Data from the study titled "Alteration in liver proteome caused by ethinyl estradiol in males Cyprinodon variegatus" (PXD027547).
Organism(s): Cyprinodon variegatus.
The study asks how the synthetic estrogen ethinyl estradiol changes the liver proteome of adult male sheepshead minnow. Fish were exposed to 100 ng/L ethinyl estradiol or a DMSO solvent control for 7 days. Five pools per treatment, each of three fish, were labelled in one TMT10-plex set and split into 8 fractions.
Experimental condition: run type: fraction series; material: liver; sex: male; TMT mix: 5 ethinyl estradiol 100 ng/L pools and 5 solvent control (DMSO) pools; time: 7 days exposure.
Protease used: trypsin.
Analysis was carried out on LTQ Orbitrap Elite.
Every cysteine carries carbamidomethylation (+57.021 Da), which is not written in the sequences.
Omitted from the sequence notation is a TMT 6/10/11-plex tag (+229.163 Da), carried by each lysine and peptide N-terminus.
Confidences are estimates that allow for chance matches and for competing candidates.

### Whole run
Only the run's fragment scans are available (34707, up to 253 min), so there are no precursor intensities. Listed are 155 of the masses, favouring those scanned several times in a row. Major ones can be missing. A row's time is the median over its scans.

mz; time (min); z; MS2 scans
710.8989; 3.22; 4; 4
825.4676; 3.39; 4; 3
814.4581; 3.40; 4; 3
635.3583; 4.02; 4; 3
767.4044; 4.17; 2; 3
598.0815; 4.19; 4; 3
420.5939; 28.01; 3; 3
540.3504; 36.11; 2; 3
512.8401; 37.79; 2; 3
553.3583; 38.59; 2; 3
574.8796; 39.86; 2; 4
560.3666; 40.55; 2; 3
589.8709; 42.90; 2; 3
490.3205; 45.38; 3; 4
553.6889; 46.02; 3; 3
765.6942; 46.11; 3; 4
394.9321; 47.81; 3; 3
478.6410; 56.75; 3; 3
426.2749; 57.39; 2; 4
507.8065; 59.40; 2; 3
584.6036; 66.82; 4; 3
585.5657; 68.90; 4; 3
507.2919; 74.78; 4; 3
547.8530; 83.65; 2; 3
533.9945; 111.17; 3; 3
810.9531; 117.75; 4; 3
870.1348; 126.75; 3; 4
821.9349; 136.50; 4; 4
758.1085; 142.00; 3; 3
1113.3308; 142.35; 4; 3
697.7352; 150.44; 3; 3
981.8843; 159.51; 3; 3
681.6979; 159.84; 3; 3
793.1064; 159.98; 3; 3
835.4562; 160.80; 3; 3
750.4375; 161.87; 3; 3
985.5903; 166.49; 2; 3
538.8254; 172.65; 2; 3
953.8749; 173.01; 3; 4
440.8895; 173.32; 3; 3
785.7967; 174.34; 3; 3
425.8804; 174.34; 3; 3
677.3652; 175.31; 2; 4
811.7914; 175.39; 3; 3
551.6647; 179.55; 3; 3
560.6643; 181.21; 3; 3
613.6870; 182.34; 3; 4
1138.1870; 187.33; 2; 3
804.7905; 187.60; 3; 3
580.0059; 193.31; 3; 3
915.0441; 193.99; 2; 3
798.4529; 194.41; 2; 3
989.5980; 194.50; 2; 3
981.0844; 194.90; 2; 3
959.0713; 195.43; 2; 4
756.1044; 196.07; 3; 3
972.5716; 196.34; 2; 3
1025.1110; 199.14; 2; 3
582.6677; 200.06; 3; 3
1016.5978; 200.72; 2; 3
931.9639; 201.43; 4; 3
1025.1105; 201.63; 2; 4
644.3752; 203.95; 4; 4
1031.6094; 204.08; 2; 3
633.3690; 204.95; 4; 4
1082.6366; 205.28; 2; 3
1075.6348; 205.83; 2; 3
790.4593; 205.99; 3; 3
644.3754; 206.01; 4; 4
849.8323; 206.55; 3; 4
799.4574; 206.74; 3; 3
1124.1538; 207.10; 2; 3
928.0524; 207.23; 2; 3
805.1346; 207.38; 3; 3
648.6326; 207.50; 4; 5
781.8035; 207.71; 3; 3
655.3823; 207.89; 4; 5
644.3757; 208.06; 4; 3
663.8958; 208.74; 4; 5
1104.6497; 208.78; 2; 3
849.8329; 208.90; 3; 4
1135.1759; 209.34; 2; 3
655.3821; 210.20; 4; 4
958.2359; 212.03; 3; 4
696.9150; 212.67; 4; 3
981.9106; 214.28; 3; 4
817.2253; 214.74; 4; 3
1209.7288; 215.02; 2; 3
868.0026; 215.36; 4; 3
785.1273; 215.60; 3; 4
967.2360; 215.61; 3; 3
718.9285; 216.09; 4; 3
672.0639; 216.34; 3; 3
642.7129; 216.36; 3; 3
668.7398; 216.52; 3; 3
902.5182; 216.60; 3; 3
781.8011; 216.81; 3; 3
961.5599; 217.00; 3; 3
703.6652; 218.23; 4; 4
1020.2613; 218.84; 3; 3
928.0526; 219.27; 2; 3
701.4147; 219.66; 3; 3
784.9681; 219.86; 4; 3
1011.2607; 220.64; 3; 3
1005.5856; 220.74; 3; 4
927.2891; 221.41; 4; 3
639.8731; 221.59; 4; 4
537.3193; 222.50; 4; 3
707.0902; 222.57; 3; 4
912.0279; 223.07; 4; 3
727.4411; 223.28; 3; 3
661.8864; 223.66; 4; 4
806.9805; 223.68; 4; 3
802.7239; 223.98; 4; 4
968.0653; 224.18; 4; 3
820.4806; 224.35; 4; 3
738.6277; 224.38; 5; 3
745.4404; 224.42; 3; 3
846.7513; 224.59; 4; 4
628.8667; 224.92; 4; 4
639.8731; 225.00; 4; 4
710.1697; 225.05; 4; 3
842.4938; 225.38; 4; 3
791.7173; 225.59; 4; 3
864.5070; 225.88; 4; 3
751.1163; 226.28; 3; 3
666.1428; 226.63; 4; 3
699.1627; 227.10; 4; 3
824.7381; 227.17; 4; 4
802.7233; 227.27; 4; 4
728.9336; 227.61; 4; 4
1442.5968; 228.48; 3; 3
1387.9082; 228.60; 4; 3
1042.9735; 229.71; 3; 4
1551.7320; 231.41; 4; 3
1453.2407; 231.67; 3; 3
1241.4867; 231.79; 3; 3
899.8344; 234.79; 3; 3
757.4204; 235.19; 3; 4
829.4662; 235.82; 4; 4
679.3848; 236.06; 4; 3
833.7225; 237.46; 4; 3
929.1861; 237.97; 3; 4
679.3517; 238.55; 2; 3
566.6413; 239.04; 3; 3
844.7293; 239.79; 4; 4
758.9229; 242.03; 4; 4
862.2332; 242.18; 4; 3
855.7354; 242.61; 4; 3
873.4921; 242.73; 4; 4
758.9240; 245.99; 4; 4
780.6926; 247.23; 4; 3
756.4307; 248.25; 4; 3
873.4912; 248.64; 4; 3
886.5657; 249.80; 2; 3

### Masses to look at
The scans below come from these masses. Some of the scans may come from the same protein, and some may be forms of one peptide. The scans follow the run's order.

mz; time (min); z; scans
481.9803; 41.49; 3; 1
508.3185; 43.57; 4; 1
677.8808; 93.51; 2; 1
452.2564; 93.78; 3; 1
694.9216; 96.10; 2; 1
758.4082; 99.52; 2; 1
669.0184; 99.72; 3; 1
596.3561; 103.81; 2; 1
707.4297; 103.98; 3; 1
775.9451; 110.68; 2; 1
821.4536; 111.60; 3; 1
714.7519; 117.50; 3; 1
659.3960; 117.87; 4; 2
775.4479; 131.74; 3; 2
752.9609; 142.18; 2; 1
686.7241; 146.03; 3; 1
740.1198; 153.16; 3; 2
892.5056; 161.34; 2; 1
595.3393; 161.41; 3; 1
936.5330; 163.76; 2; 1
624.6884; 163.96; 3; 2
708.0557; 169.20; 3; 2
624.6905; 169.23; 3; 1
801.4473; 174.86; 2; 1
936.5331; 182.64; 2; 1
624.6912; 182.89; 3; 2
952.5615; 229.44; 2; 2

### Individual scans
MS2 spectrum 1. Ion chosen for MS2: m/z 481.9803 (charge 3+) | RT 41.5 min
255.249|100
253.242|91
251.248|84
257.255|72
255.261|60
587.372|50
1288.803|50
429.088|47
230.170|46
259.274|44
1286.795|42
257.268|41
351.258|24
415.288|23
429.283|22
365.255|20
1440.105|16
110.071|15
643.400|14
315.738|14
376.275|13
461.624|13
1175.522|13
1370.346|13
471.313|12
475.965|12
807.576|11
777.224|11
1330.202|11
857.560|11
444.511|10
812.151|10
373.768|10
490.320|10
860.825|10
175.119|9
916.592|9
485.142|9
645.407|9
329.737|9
Candidate: KAAQPNK
Reliability: 90%
Runners-up: nothing close
Peak labels:
y1+ +K: 376.275
y2+ +N: 490.320
y3+ +P: 587.372
b2++ +KA: 329.737
b3++ +A: 365.255
b4+ +Q: 857.560
b4++: 429.283
intact tag: 230.170

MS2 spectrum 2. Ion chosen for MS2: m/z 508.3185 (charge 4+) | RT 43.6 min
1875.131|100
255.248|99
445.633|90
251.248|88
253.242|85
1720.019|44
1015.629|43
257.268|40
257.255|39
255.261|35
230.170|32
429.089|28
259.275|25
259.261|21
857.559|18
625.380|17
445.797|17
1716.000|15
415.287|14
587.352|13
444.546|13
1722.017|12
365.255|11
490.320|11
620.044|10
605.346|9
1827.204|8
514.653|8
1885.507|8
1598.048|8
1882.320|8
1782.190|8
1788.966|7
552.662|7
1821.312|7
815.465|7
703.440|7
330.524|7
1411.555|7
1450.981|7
Relative to scan 1, this peptide measures about 586.33 Da heavier. Recurring here: that scan's b3++, b4+ and y2+.
Candidate: KAAQPNKDNK
Reliability: 60%
Runners-up: nothing close
Peak labels:
y2+ +NK: 490.320
y3+ +D: 605.346
y6++ +PNK: 587.352
b3++ +KAA: 365.255
b4+ +Q: 857.559
p++: 1015.629
intact tag: 230.170

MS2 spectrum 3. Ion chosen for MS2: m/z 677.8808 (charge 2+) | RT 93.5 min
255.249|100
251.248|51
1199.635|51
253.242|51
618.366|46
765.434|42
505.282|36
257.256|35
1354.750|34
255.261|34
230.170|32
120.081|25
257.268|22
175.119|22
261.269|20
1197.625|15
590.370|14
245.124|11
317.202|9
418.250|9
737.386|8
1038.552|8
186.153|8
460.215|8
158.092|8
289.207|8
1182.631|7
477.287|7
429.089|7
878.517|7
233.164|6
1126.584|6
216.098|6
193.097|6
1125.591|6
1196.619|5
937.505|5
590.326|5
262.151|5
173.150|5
Candidate: STSIFINTSR
Reliability: 99%
Runners-up: nothing close
Peak labels:
y1+ +R: 175.119
y2+ +S: 262.151
y5+ +INT: 590.326
y8+ +SIF: 937.505
y9+ +T: 1038.552
b1+ +S: 317.202
b2+ +T: 418.250
b3+ +S: 505.282
b4+ +I: 618.366
b5+ +F: 765.434
b6+ +I: 878.517
y1-NH3+: 158.092
y2-NH3+: 245.124
y4-NH3+: 460.215
a1+: 289.207
a3+: 477.287
a4+: 590.370
p+: 1354.750
imm F: 120.081
intact tag: 230.170

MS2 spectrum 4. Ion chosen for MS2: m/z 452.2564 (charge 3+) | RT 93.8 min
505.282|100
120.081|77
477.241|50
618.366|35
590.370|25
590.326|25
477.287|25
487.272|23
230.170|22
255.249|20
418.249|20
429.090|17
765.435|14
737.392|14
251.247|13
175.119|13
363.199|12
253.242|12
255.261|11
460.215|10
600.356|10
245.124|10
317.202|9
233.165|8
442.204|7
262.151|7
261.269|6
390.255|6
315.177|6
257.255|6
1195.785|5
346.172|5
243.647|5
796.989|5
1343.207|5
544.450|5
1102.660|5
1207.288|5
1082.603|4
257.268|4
Same neutral mass as scan 3, in a different charge state and at about the same time. Shared peaks include scan 3's b1+, b2+, b3+, b4+, b5+, y1+, y2+ and y5+.
Candidate: STSIFINTSR
Reliability: 99%
Runners-up: nothing close
Peak labels:
y1+ +R: 175.119
y2+ +S: 262.151
y3+ +T: 363.199
y4+ +N: 477.241
y5+ +I: 590.326
y6+ +F: 737.392
b1+ +S: 317.202
b2+ +T: 418.249
b3+ +S: 505.282
b4+ +I: 618.366
b5+ +F: 765.435
y2-NH3+: 245.124
y3-NH3+: 346.172
y4-NH3+: 460.215
b3-H2O+: 487.272
b4-H2O+: 600.356
a2+: 390.255
a3+: 477.287
a4+: 590.370
imm F: 120.081
intact tag: 230.170

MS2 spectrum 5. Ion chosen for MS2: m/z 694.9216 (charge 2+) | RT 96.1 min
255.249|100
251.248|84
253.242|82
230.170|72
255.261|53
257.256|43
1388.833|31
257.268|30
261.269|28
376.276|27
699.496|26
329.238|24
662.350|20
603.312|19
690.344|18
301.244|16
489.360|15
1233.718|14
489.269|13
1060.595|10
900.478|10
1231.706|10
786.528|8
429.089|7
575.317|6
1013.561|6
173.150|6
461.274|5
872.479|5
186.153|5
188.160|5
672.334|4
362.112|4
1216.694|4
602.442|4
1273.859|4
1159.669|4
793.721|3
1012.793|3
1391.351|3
Candidate: VCNSPLLK
Reliability: 99%
Runners-up: nothing close
Peak labels:
y1+ +K: 376.276
y2+ +L: 489.360
y3+ +L: 602.442
y4+ +P: 699.496
y5+ +S: 786.528
y7+ +CN: 1060.595
b1+ +V: 329.238
b2+ +C: 489.269
b3+ +N: 603.312
b4+ +S: 690.344
b6+ +PL: 900.478
b7+ +L: 1013.561
b4-H2O+: 672.334
a1+: 301.244
a2+: 461.274
a3+: 575.317
a4+: 662.350
p+: 1388.833
int. CNS: 362.112
intact tag: 230.170

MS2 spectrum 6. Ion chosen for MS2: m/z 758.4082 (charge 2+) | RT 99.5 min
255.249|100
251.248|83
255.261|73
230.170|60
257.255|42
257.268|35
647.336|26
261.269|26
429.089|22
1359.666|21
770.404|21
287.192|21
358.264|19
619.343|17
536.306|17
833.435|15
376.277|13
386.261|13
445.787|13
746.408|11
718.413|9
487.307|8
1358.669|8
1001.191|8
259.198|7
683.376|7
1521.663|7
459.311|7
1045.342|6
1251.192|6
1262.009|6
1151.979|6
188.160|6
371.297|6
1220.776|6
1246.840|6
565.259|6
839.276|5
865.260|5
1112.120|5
Candidate: GVTCVSFCK
Reliability: 99%
Runners-up: nothing close
Peak labels:
y1+ +K: 376.277
y2+ +C: 536.306
y3+ +F: 683.376
y4+ +S: 770.404
b1+ +G: 287.192
b2+ +V: 386.261
b3+ +T: 487.307
b4+ +C: 647.336
b5+ +V: 746.408
b6+ +S: 833.435
a1+: 259.198
a2+: 358.264
a3+: 459.311
a4+: 619.343
a5+: 718.413
intact tag: 230.170

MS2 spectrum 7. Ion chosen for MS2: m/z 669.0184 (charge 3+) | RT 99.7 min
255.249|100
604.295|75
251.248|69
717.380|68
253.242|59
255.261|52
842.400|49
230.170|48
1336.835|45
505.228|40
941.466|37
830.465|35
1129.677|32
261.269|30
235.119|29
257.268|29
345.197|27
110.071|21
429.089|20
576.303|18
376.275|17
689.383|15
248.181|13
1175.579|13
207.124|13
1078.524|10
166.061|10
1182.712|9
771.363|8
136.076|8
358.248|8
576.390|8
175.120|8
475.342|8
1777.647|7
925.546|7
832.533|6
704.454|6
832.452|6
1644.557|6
Candidate: N(deam)CVILPHVASASYSTR
Reliability: 99%
Runners-up: nothing close
Peak labels:
y1+ +R: 175.120
y7+: 771.363
y8+ +A: 842.400
y9+ +V: 941.466
y10+ +H: 1078.524
y11+ +P: 1175.579
b1+ +N(deam): 345.197
b2+ +C: 505.228
b3+ +V: 604.295
b4+ +I: 717.380
b5+ +L: 830.465
a3+: 576.303
a4+: 689.383
imm H: 110.071
imm Y: 136.076
intact tag: 230.170

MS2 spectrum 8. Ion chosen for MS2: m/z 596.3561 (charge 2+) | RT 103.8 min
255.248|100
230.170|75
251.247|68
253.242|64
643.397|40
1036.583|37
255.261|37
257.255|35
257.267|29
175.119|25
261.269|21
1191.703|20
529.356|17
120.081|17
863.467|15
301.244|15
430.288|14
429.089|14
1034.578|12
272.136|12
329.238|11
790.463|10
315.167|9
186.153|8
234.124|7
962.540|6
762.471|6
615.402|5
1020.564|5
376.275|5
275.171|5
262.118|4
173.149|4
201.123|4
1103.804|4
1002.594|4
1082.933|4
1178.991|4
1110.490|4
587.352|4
Candidate: VTVNFINR
Reliability: 98%
Runners-up: nothing close
Peak labels:
y1+ +R: 175.119
y7+: 863.467
b1+ +V: 329.238
b2+ +T: 430.288
b3+ +V: 529.356
b4+ +N: 643.397
b5+ +F: 790.463
y2-NH3+: 272.136
a1+: 301.244
a4+: 615.402
a5+: 762.471
p-H2O++: 587.352
p+: 1191.703
int. TVN: 315.167
imm F: 120.081
intact tag: 230.170

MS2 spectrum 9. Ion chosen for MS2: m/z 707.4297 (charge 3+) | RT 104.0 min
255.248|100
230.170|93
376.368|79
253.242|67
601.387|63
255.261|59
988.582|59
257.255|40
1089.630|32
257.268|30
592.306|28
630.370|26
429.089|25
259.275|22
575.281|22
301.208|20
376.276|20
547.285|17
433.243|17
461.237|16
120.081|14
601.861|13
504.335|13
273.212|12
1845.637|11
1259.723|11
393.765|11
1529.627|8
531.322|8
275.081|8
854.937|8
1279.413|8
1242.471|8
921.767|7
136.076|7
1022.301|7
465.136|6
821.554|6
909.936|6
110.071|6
Candidate: KAQSDTLGFIPQK
Reliability: 98%
Runners-up: nothing close
Peak labels:
y1+ +K: 376.276
y2+ +Q: 504.335
y3+ +P: 601.387
b3++ +KAQ: 393.765
b5+ +SD: 988.582
b6+ +T: 1089.630
b7++ +L: 601.861
b8++ +G: 630.370
imm F: 120.081
intact tag: 230.170

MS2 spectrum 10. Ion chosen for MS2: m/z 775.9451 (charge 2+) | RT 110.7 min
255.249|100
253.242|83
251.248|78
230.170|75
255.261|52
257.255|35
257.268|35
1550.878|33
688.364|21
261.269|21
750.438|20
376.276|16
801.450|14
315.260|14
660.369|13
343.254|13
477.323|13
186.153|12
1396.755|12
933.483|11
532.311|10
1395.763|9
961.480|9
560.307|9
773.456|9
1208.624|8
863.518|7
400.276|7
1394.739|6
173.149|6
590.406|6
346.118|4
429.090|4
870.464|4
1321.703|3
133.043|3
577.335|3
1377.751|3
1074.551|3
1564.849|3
Candidate: LGCQICLTK
Reliability: 99%
Runners-up: nothing close
Peak labels:
y1+ +K: 376.276
y2+ +T: 477.323
y3+ +L: 590.406
y4+ +C: 750.438
y5+ +I: 863.518
y8+ +GCQ: 1208.624
b1+ +L: 343.254
b2+ +G: 400.276
b3+ +C: 560.307
b4+ +Q: 688.364
b5+ +I: 801.450
b6+ +C: 961.480
a1+: 315.260
a3+: 532.311
a4+: 660.369
a5+: 773.456
a6+: 933.483
p+: 1550.878
int. GCQ: 346.118
imm C(cam): 133.043
intact tag: 230.170

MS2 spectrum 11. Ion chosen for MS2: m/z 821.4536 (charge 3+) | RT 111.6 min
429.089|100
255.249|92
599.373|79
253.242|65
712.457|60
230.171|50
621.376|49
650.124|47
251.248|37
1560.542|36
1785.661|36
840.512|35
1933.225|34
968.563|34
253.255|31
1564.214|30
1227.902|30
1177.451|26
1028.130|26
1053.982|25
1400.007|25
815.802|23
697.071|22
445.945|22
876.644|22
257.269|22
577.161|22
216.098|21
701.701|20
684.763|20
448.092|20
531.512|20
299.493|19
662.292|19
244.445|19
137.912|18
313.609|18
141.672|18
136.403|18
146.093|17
Candidate: IQQLQQSQQASQMIGSTK
Reliability: 90%
Runners-up: nothing close
Peak labels:
y4+: 621.376
b3+ +IQQ: 599.373
b4+ +L: 712.457
b5+ +Q: 840.512
b6+ +Q: 968.563
intact tag: 230.171

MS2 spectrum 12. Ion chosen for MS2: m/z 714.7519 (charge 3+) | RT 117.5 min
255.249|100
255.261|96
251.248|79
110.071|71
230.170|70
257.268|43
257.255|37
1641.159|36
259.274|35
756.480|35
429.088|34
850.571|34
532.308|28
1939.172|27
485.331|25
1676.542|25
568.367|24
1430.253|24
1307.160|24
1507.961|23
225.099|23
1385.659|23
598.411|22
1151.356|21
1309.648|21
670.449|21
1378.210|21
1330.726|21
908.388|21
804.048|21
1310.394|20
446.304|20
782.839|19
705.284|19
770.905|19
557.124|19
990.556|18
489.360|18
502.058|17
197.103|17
Candidate: AALLASHSTACVELLK
Reliability: 55%
Runners-up: nothing close
Peak labels:
y2+ +LK: 489.360
b3+ +AAL: 485.331
b4+ +L: 598.411
b6+ +AS: 756.480
b13++: 770.905
b9-H2O++: 532.308
imm H: 110.071
intact tag: 230.170

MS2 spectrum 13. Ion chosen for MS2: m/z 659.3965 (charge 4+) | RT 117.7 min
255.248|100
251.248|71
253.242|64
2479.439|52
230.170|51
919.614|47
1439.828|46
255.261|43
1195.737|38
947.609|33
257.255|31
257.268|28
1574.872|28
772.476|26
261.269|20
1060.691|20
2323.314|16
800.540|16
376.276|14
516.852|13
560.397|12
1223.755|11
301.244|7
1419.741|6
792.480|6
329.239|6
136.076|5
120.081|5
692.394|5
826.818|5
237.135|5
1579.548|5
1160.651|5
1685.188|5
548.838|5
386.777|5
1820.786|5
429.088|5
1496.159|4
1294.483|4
Candidate: VKNFIYTDVAPRPDLAK
Reliability: 99%
Runners-up: nothing close
Peak labels:
y1+ +K: 376.276
y3+ +LA: 560.397
y5+ +PD: 772.476
y8++ +APR: 548.838
y9+ +V: 1195.737
y12+ +YTD: 1574.872
b1+ +V: 329.239
b3+ +KN: 800.540
b4+ +F: 947.609
b5+ +I: 1060.691
b6+ +Y: 1223.755
b8+ +TD: 1439.828
b14+++: 692.394
a1+: 301.244
a4+: 919.614
imm F: 120.081
imm Y: 136.076
intact tag: 230.170

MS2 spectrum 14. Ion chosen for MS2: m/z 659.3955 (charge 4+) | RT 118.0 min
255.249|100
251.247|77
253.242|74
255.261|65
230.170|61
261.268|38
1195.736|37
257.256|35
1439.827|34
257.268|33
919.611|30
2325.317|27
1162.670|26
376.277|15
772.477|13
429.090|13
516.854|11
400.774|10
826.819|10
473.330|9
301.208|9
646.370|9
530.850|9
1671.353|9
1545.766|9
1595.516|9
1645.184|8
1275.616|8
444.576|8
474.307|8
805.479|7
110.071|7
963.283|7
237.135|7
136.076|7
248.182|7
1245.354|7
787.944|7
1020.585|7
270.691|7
The same precursor as scan 13 and at about the same time. Shared peaks include that scan's b8+, y1+, y5+ and y9+.
Candidate: VKNFIYTDVAPRPDLAK
Reliability: 90%
Runners-up: nothing close
Peak labels:
y1+ +K: 376.277
y5+: 772.477
y9+: 1195.736
y12++ +YTD: 787.944
b3++ +VKN: 400.774
b4++ +F: 474.307
b5++ +I: 530.850
b8+ +YTD: 1439.827
b10++ +VA: 805.479
imm Y: 136.076
intact tag: 230.170

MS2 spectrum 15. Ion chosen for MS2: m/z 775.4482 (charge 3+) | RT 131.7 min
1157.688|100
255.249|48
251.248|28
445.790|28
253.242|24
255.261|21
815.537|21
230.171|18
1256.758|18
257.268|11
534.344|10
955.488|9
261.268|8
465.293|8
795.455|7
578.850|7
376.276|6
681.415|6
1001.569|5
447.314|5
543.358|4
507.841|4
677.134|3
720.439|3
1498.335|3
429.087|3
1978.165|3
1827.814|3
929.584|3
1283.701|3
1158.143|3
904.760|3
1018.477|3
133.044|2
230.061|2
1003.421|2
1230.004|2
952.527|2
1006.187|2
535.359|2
Candidate: IKDNIDVLCNFSAK
Reliability: 99%
Runners-up: nothing close
Peak labels:
y1+ +K: 376.276
y2+ +A: 447.314
y3+ +S: 534.344
y4+ +F: 681.415
y5+ +N: 795.455
y6+ +C: 955.488
b3+ +IKD: 815.537
b4+ +N: 929.584
b4++: 465.293
b6+ +ID: 1157.688
b7+ +V: 1256.758
imm C(cam): 133.044
intact tag: 230.171

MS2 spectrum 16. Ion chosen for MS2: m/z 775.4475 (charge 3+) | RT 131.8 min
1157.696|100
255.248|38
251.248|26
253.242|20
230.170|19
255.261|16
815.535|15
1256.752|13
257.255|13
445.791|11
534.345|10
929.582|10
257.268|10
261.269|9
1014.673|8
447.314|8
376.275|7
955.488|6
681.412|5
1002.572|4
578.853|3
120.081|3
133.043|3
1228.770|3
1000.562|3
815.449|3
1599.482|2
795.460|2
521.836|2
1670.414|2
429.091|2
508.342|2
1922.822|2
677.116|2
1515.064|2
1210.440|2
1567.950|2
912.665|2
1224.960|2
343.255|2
Same precursor as scan 15 and at about the same time. Recurring here: that scan's b6+, b7+, y1+, y2+, y3+, y4+, y5+ and y6+.
Candidate: IKDNIDVLCNFSAK
Reliability: 99%
Runners-up: nothing close
Peak labels:
y1+ +K: 376.275
y2+ +A: 447.314
y3+ +S: 534.345
y4+ +F: 681.412
y5+ +N: 795.460
y6+ +C: 955.488
b1+ +I: 343.255
b3+ +KD: 815.535
b4+ +N: 929.582
b5++ +I: 521.836
b6+ +D: 1157.696
b7+ +V: 1256.752
a7+: 1228.770
imm F: 120.081
imm C(cam): 133.043
intact tag: 230.170

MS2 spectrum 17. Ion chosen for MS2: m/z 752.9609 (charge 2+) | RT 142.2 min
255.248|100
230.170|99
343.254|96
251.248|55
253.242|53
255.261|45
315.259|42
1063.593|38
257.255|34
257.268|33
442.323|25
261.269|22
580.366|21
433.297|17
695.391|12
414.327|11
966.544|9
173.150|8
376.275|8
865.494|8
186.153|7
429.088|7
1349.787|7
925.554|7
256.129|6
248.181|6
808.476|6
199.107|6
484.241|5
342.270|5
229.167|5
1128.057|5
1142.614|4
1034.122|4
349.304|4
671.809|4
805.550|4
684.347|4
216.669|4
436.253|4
Candidate: LVPTGLDFGK
Reliability: 99%
Runners-up: nothing close
Peak labels:
y1+ +K: 376.275
y2+ +G: 433.297
y3+ +F: 580.366
y4+ +D: 695.391
y5+ +L: 808.476
y6+ +G: 865.494
y7+ +T: 966.544
y8+ +P: 1063.593
b1+ +L: 343.254
b2+ +V: 442.323
b7+: 925.554
a1+: 315.259
a2+: 414.327
int. PTG: 256.129
int. PTGLD: 484.241
intact tag: 230.170

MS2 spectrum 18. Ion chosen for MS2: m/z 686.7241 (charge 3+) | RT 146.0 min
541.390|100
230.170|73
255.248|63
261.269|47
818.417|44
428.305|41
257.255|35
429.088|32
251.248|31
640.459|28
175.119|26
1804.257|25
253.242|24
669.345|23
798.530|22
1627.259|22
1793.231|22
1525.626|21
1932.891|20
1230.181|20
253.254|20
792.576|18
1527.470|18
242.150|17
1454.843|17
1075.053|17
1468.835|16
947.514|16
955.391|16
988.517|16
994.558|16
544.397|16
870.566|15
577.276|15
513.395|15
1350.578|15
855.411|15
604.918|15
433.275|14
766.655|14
Candidate: VVIVTGANSGIGLALCER
Reliability: 90%
Runners-up: nothing close
Peak labels:
y1+ +R: 175.119
y4+ +LCE: 577.276
y7+ +GLA: 818.417
y9+ +GI: 988.517
b2+ +VV: 428.305
b3+ +I: 541.390
b4+ +V: 640.459
b6+ +TG: 798.530
a3+: 513.395
int. GLA: 242.150
intact tag: 230.170

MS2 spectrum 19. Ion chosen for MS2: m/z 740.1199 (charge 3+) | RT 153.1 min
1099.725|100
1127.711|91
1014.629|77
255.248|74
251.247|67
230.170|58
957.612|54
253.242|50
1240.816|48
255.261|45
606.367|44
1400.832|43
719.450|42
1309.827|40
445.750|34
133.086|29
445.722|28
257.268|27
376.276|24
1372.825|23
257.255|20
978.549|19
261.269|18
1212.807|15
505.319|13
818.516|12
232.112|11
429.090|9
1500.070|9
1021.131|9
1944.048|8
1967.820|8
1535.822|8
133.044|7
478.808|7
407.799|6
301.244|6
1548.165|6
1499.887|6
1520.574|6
Candidate: VKGVDGLLCVLTEK
Reliability: 99%
Runners-up: nothing close
Peak labels:
y1+ +K: 376.276
y2+ +E: 505.319
y3+ +T: 606.367
y4+ +L: 719.450
y5+ +V: 818.516
y6+ +C: 978.549
b5+: 957.612
b6+ +G: 1014.629
b7+ +L: 1127.711
b8+ +L: 1240.816
b9+ +C: 1400.832
b10+ +V: 1499.887
a1+: 301.244
a7+: 1099.725
a8+: 1212.807
imm C(cam): 133.044
intact tag: 230.170

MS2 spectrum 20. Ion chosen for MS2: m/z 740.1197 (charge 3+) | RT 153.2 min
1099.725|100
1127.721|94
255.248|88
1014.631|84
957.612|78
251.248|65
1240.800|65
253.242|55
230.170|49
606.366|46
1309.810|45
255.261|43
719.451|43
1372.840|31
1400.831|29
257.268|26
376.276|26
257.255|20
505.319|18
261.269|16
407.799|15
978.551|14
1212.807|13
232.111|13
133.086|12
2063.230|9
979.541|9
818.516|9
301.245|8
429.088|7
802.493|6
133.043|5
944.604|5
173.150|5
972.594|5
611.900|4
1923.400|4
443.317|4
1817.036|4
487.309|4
The same precursor as scan 19 and at about the same time. Shared peaks include that scan's b8+, b9+, y1+, y2+, y3+, y4+, y5+ and y6+.
Candidate: VKGVDGLLCVLTEK
Reliability: 99%
Runners-up: nothing close
Peak labels:
y1+ +K: 376.276
y2+ +E: 505.319
y3+ +T: 606.366
y4+ +L: 719.451
y5+ +V: 818.516
y6+ +C: 978.551
b5+: 957.612
b6+ +G: 1014.631
b7+ +L: 1127.721
b8+ +L: 1240.800
b9+ +C: 1400.831
y2-H2O+: 487.309
b8-H2O++: 611.900
a1+: 301.245
a7+: 1099.725
a8+: 1212.807
a9+: 1372.840
imm C(cam): 133.043
intact tag: 230.170

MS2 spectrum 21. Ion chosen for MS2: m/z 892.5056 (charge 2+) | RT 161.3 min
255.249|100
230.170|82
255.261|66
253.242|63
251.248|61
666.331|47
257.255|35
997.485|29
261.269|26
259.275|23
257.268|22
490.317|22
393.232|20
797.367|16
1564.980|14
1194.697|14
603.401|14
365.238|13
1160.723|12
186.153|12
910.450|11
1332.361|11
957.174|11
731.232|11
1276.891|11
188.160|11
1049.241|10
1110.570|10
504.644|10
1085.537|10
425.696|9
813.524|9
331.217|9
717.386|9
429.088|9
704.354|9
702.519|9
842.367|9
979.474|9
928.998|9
Candidate: YASDMLSLALNK
Reliability: 99%
Runners-up: nothing close
Peak labels:
y2+ +NK: 490.317
y3+ +L: 603.401
b1+ +Y: 393.232
b4+ +ASD: 666.331
b5+ +M: 797.367
b6+ +L: 910.450
b7+ +S: 997.485
b8+ +L: 1110.570
b7-H2O+: 979.474
a1+: 365.238
intact tag: 230.170

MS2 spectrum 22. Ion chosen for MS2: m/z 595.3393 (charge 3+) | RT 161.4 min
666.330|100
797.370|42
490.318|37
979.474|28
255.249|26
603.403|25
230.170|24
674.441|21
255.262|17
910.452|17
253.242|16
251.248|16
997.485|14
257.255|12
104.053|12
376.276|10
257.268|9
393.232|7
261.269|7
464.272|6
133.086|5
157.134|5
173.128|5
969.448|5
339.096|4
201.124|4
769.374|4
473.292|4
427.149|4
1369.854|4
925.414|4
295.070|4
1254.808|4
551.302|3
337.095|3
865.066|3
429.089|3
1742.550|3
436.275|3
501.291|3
Same neutral mass as scan 21, at another charge and at about the same time. The peaks in common include scan 21's b1+, b4+, b5+, b6+, b7+, y2+ and y3+.
Candidate: YASDMLSLALNK
Reliability: 99%
Runners-up: nothing close
Peak labels:
y1+ +K: 376.276
y2+ +N: 490.318
y3+ +L: 603.403
y4+ +A: 674.441
b1+ +Y: 393.232
b2+ +A: 464.272
b3+ +S: 551.302
b4+ +D: 666.330
b5+ +M: 797.370
b6+ +L: 910.452
b7+ +S: 997.485
y2-NH3+: 473.292
b7-H2O+: 979.474
a2+: 436.275
a5+: 769.374
int. LS-CO: 173.128
int. LS: 201.124
imm M: 104.053
intact tag: 230.170

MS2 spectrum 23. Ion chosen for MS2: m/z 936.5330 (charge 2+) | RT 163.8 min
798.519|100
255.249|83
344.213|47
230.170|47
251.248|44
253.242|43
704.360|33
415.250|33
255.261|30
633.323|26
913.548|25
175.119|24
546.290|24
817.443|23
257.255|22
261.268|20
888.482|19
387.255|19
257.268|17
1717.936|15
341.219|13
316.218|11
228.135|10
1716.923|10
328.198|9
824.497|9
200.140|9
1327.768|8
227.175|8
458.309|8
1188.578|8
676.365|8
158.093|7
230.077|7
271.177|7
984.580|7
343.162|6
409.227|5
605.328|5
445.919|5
Candidate: NAMSALAAN(deam)NLLLGLR
Reliability: 95%
Runners-up: nothing close
Peak labels:
y1+ +R: 175.119
y4+ +LGL: 458.309
y7+ +NLL: 798.519
y8+ +N(deam): 913.548
y9+ +A: 984.580
b1+ +N: 344.213
b2+ +A: 415.250
b3+ +M: 546.290
b4+ +S: 633.323
b5+ +A: 704.360
b6+ +L: 817.443
b7+ +A: 888.482
b10+ +AN(deam)N: 1188.578
y1-NH3+: 158.093
y2-NH3+: 271.177
y3-NH3+: 328.198
a1+: 316.218
a2+: 387.255
a4+: 605.328
a5+: 676.365
int. NL-CO: 200.140
int. LL: 227.175
int. NL: 228.135
int. N(deam)N: 230.077
int. NLL: 341.219
int. N(deam)NL: 343.162
intact tag: 230.170

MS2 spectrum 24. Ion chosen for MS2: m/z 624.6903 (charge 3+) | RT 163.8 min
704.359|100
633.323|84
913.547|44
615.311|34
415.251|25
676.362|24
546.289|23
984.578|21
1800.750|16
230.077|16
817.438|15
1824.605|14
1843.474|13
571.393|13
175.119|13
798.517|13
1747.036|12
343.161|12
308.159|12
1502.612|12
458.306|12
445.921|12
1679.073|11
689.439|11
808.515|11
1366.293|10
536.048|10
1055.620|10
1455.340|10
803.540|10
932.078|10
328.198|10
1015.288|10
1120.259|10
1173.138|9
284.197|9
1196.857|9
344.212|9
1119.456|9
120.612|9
Same neutral mass as scan 23, in a different charge state and at about the same time. The peaks in common include scan 23's b4+, b5+, b6+, y1+, y4+, y7+, y8+ and y9+.
Candidate: NAMSALAAN(deam)NLLLGLR
Reliability: 98%
Runners-up: nothing close
Peak labels:
y1+ +R: 175.119
y4+ +LGL: 458.306
y5+ +L: 571.393
y7+ +NL: 798.517
y8+ +N(deam): 913.547
y9+ +A: 984.578
y10+ +A: 1055.620
b1+ +N: 344.212
b2+ +A: 415.251
b3+ +M: 546.289
b4+ +S: 633.323
b5+ +A: 704.359
b6+ +L: 817.438
y3-NH3+: 328.198
b4-H2O+: 615.311
a5+: 676.362
int. N(deam)N: 230.077
int. LLG: 284.197
int. N(deam)NL: 343.161

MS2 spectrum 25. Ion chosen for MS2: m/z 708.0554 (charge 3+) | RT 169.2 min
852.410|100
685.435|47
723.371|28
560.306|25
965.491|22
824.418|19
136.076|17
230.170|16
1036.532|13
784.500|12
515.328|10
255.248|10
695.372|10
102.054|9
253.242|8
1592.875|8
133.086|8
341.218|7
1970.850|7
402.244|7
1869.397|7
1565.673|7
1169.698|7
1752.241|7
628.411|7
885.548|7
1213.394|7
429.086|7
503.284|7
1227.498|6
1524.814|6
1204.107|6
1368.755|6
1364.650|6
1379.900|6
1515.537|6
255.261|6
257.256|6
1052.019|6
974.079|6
Candidate: LCGYELANSTVGILGLGR
Reliability: 99%
Runners-up: nothing close
Peak labels:
y4+: 402.244
y5+ +L: 515.328
y6+ +I: 628.411
y7+ +G: 685.435
y8+ +V: 784.500
y9+ +T: 885.548
b2+ +LC: 503.284
b3+ +G: 560.306
b4+ +Y: 723.371
b5+ +E: 852.410
b6+ +L: 965.491
b7+ +A: 1036.532
a4+: 695.372
a5+: 824.418
int. GILG: 341.218
imm E: 102.054
imm Y: 136.076
intact tag: 230.170

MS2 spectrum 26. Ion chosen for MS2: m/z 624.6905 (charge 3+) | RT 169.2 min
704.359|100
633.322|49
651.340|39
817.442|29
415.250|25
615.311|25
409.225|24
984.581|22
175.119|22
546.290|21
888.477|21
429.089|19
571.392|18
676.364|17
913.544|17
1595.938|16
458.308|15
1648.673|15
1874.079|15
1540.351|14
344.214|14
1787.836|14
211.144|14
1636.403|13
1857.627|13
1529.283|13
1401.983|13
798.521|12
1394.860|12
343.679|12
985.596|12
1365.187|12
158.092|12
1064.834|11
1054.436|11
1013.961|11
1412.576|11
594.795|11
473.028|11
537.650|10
Same precursor as scan 24, but 5 min later. Recurring here: that scan's b5+, b6+, y1+, y4+, y5+, y7+, y8+ and y9+.
Candidate: NAMSALAAN(deam)NLLLGLR
Reliability: 90%
Runners-up: nothing close
Peak labels:
y1+ +R: 175.119
y4+ +LGL: 458.308
y5+ +L: 571.392
y7+ +NL: 798.521
y8+ +N(deam): 913.544
y9+ +A: 984.581
b1+ +N: 344.214
b2+ +A: 415.250
b3+ +M: 546.290
b4+ +S: 633.322
b5+ +A: 704.359
b6+ +L: 817.442
b7+ +A: 888.477
y1-NH3+: 158.092
b4-H2O+: 615.311
a5+: 676.364

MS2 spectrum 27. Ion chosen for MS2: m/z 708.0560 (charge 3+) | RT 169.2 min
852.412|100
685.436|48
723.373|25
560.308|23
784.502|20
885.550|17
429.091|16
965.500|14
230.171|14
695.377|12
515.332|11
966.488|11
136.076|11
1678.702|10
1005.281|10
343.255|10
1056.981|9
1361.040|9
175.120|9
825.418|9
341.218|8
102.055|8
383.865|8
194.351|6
The same precursor as scan 25 and at about the same time. The peaks in common include that scan's b3+, b4+, b5+, b6+, y5+, y7+, y8+ and y9+.
Candidate: LCGYELANSTVGILGLGR
Reliability: 99%
Runners-up: nothing close
Peak labels:
y1+ +R: 175.120
y5+: 515.332
y7+ +GI: 685.436
y8+ +V: 784.502
y9+ +T: 885.550
b1+ +L: 343.255
b3+ +CG: 560.308
b4+ +Y: 723.373
b5+ +E: 852.412
b6+ +L: 965.500
a4+: 695.377
int. GILG: 341.218
imm E: 102.055
imm Y: 136.076
intact tag: 230.171

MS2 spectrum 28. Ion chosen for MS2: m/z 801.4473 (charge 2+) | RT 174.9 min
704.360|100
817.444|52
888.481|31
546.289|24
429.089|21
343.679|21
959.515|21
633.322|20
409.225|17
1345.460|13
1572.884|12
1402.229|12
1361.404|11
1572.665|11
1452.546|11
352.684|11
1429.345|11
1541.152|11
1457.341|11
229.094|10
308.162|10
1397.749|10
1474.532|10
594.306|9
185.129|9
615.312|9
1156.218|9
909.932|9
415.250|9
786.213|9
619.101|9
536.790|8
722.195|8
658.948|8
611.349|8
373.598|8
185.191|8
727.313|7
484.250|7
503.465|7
Against scan 24, this peptide measures about 270.17 Da lighter. Shared peaks include that scan's b2+, b3+, b4+, b5+ and b6+.
Candidate: NAMSALAANNLLLG
Reliability: 99%
Runners-up: nothing close
Peak labels:
b2+ +NA: 415.250
b3+ +M: 546.289
b4+ +S: 633.322
b5+ +A: 704.360
b6+ +L: 817.444
b7+ +A: 888.481
b8+ +A: 959.515
b4-H2O+: 615.312
int. AL: 185.129
int. NN: 229.094

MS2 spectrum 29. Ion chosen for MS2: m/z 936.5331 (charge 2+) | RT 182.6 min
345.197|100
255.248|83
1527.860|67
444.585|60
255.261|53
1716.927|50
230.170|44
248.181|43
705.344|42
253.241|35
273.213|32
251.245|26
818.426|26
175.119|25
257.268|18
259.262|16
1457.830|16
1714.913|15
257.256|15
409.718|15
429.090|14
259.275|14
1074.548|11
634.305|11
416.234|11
Candidate: N(deam)AMSALAANNLLLGLR
Reliability: 99%
Runners-up: nothing close
Peak labels:
y1+ +R: 175.119
b1+ +N(deam): 345.197
b2+ +A: 416.234
b4+ +MS: 634.305
b5+ +A: 705.344
b6+ +L: 818.426
b9+ +AAN: 1074.548
intact tag: 230.170

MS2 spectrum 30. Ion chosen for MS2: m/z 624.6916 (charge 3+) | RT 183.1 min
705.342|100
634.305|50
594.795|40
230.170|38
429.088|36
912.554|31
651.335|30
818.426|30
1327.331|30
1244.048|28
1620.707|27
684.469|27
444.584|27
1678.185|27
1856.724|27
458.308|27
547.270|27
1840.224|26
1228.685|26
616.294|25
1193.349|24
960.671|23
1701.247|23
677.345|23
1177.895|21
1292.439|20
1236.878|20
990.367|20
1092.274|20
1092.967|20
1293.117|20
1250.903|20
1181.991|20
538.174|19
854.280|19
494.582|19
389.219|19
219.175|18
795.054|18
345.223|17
Same neutral mass as scan 29, at another charge and at about the same time. Shared peaks include that scan's b4+, b5+ and b6+.
Candidate: N(deam)AMSALAANNLLLGLR
Reliability: 98%
Runners-up: nothing close
Peak labels:
y3+ +GLR: 345.223
y4+ +L: 458.308
y6+ +LL: 684.469
y8+ +NN: 912.554
b3+ +N(deam)AM: 547.270
b4+ +S: 634.305
b5+ +A: 705.342
b6+ +L: 818.426
b4-H2O+: 616.294
a5+: 677.345
intact tag: 230.170

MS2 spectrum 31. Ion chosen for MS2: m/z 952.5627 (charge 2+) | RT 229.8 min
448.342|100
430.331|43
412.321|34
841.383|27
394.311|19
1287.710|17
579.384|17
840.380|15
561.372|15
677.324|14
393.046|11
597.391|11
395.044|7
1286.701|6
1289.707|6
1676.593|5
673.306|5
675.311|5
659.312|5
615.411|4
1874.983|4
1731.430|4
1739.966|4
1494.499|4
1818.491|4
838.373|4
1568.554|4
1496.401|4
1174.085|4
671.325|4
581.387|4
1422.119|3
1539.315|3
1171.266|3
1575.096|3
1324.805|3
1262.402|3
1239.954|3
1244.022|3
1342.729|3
Candidate: unidentified

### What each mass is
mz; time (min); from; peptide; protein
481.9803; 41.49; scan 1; KAAQPNK; Dolichol-phosphate mannosyltransferase subunit 1 (A0A3Q2E0M9)
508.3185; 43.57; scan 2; KAAQPNKDNK (uncertain); Dolichol-phosphate mannosyltransferase subunit 1 (A0A3Q2E0M9), if the peptide is right
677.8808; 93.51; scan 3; STSIFINTSR; Glyoxylate reductase/hydroxypyruvate reductase (A0A3Q2GP95)
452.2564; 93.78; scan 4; STSIFINTSR; Glyoxylate reductase/hydroxypyruvate reductase (A0A3Q2GP95)
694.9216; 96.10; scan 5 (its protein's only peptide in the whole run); VCNSPLLK; Gamma-soluble NSF attachment protein (A0A3Q2CBV1) (rests on one peptide)
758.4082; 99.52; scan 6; GVTCVSFCK; WD40 repeat-containing protein SMU1 (A0A3Q2ECP1)
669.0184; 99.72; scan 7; N(deam)CVILPHVASASYSTR; Glyoxylate reductase/hydroxypyruvate reductase (A0A3Q2GP95)
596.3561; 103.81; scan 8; VTVNFINR; Ferredoxin 1 (A0A3Q2DVT0)
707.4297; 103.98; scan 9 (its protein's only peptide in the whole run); KAQSDTLGFIPQK; Proteasome activator subunit 4a (A0A3Q2CMG1) (rests on one peptide)
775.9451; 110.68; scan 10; LGCQICLTK; Ferredoxin 1 (A0A3Q2DVT0)
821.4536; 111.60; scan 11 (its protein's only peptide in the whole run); IQQLQQSQQASQMIGSTK; Prefoldin subunit 5 (A0A3Q2DLN5) (rests on one peptide)
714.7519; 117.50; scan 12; AALLASHSTACVELLK (uncertain); HSD17B7, if the peptide is right
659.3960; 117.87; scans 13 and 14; VKNFIYTDVAPRPDLAK; Glyoxylate reductase/hydroxypyruvate reductase (A0A3Q2GP95)
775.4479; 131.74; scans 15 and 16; IKDNIDVLCNFSAK; NOP2 nucleolar protein homolog (yeast) (A0A3Q2DKW4)
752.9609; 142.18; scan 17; LVPTGLDFGK; NOP2 nucleolar protein homolog (yeast) (A0A3Q2DKW4)
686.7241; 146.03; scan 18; VVIVTGANSGIGLALCER; HSD17B7
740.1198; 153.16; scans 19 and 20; VKGVDGLLCVLTEK; Glyoxylate reductase/hydroxypyruvate reductase (A0A3Q2GP95)
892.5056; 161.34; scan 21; YASDMLSLALNK; HSD17B7
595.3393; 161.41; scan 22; YASDMLSLALNK; HSD17B7
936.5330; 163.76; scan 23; NAMSALAAN(deam)NLLLGLR; Glyoxylate reductase/hydroxypyruvate reductase (A0A3Q2GP95)
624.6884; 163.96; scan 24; NAMSALAAN(deam)NLLLGLR; Glyoxylate reductase/hydroxypyruvate reductase (A0A3Q2GP95)
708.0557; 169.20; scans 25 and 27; LCGYELANSTVGILGLGR; Glyoxylate reductase/hydroxypyruvate reductase (A0A3Q2GP95)
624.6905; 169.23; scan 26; NAMSALAAN(deam)NLLLGLR; Glyoxylate reductase/hydroxypyruvate reductase (A0A3Q2GP95)
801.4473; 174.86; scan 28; NAMSALAANNLLLG; Glyoxylate reductase/hydroxypyruvate reductase (A0A3Q2GP95)
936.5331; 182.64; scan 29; N(deam)AMSALAANNLLLGLR; Glyoxylate reductase/hydroxypyruvate reductase (A0A3Q2GP95)
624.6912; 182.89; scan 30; N(deam)AMSALAANNLLLGLR; Glyoxylate reductase/hydroxypyruvate reductase (A0A3Q2GP95)
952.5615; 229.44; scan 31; unknown; -

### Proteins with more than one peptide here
- Scans 3, 4, 7, 13, 14, 19, 20, 23, 24, 25, 26, 27, 28, 29 and 30: 7 peptides of Glyoxylate reductase/hydroxypyruvate reductase (A0A3Q2GP95). These scans cover residues 79-92, 176-193, 207-223, 266-275 and 317-348 of its 358 residues.
- Scans 8 and 10: 2 peptides of Ferredoxin 1 (A0A3Q2DVT0). These scans cover residues 51-58 and 134-142 of its 166 residues.
- Scans 15, 16 and 17: 2 peptides of NOP2 nucleolar protein homolog (yeast) (A0A3Q2DKW4). These scans cover residues 265-278 and 561-570 of its 766 residues.
- Scans 18, 21 and 22: 2 peptides of 3-keto-steroid reductase/17-beta-hydroxysteroid dehydrogenase 7 (HSD17B7, A0A3Q2GEM3). These scans cover residues 4-21 and 198-209 of its 345 residues. Scan 12 may belong here too.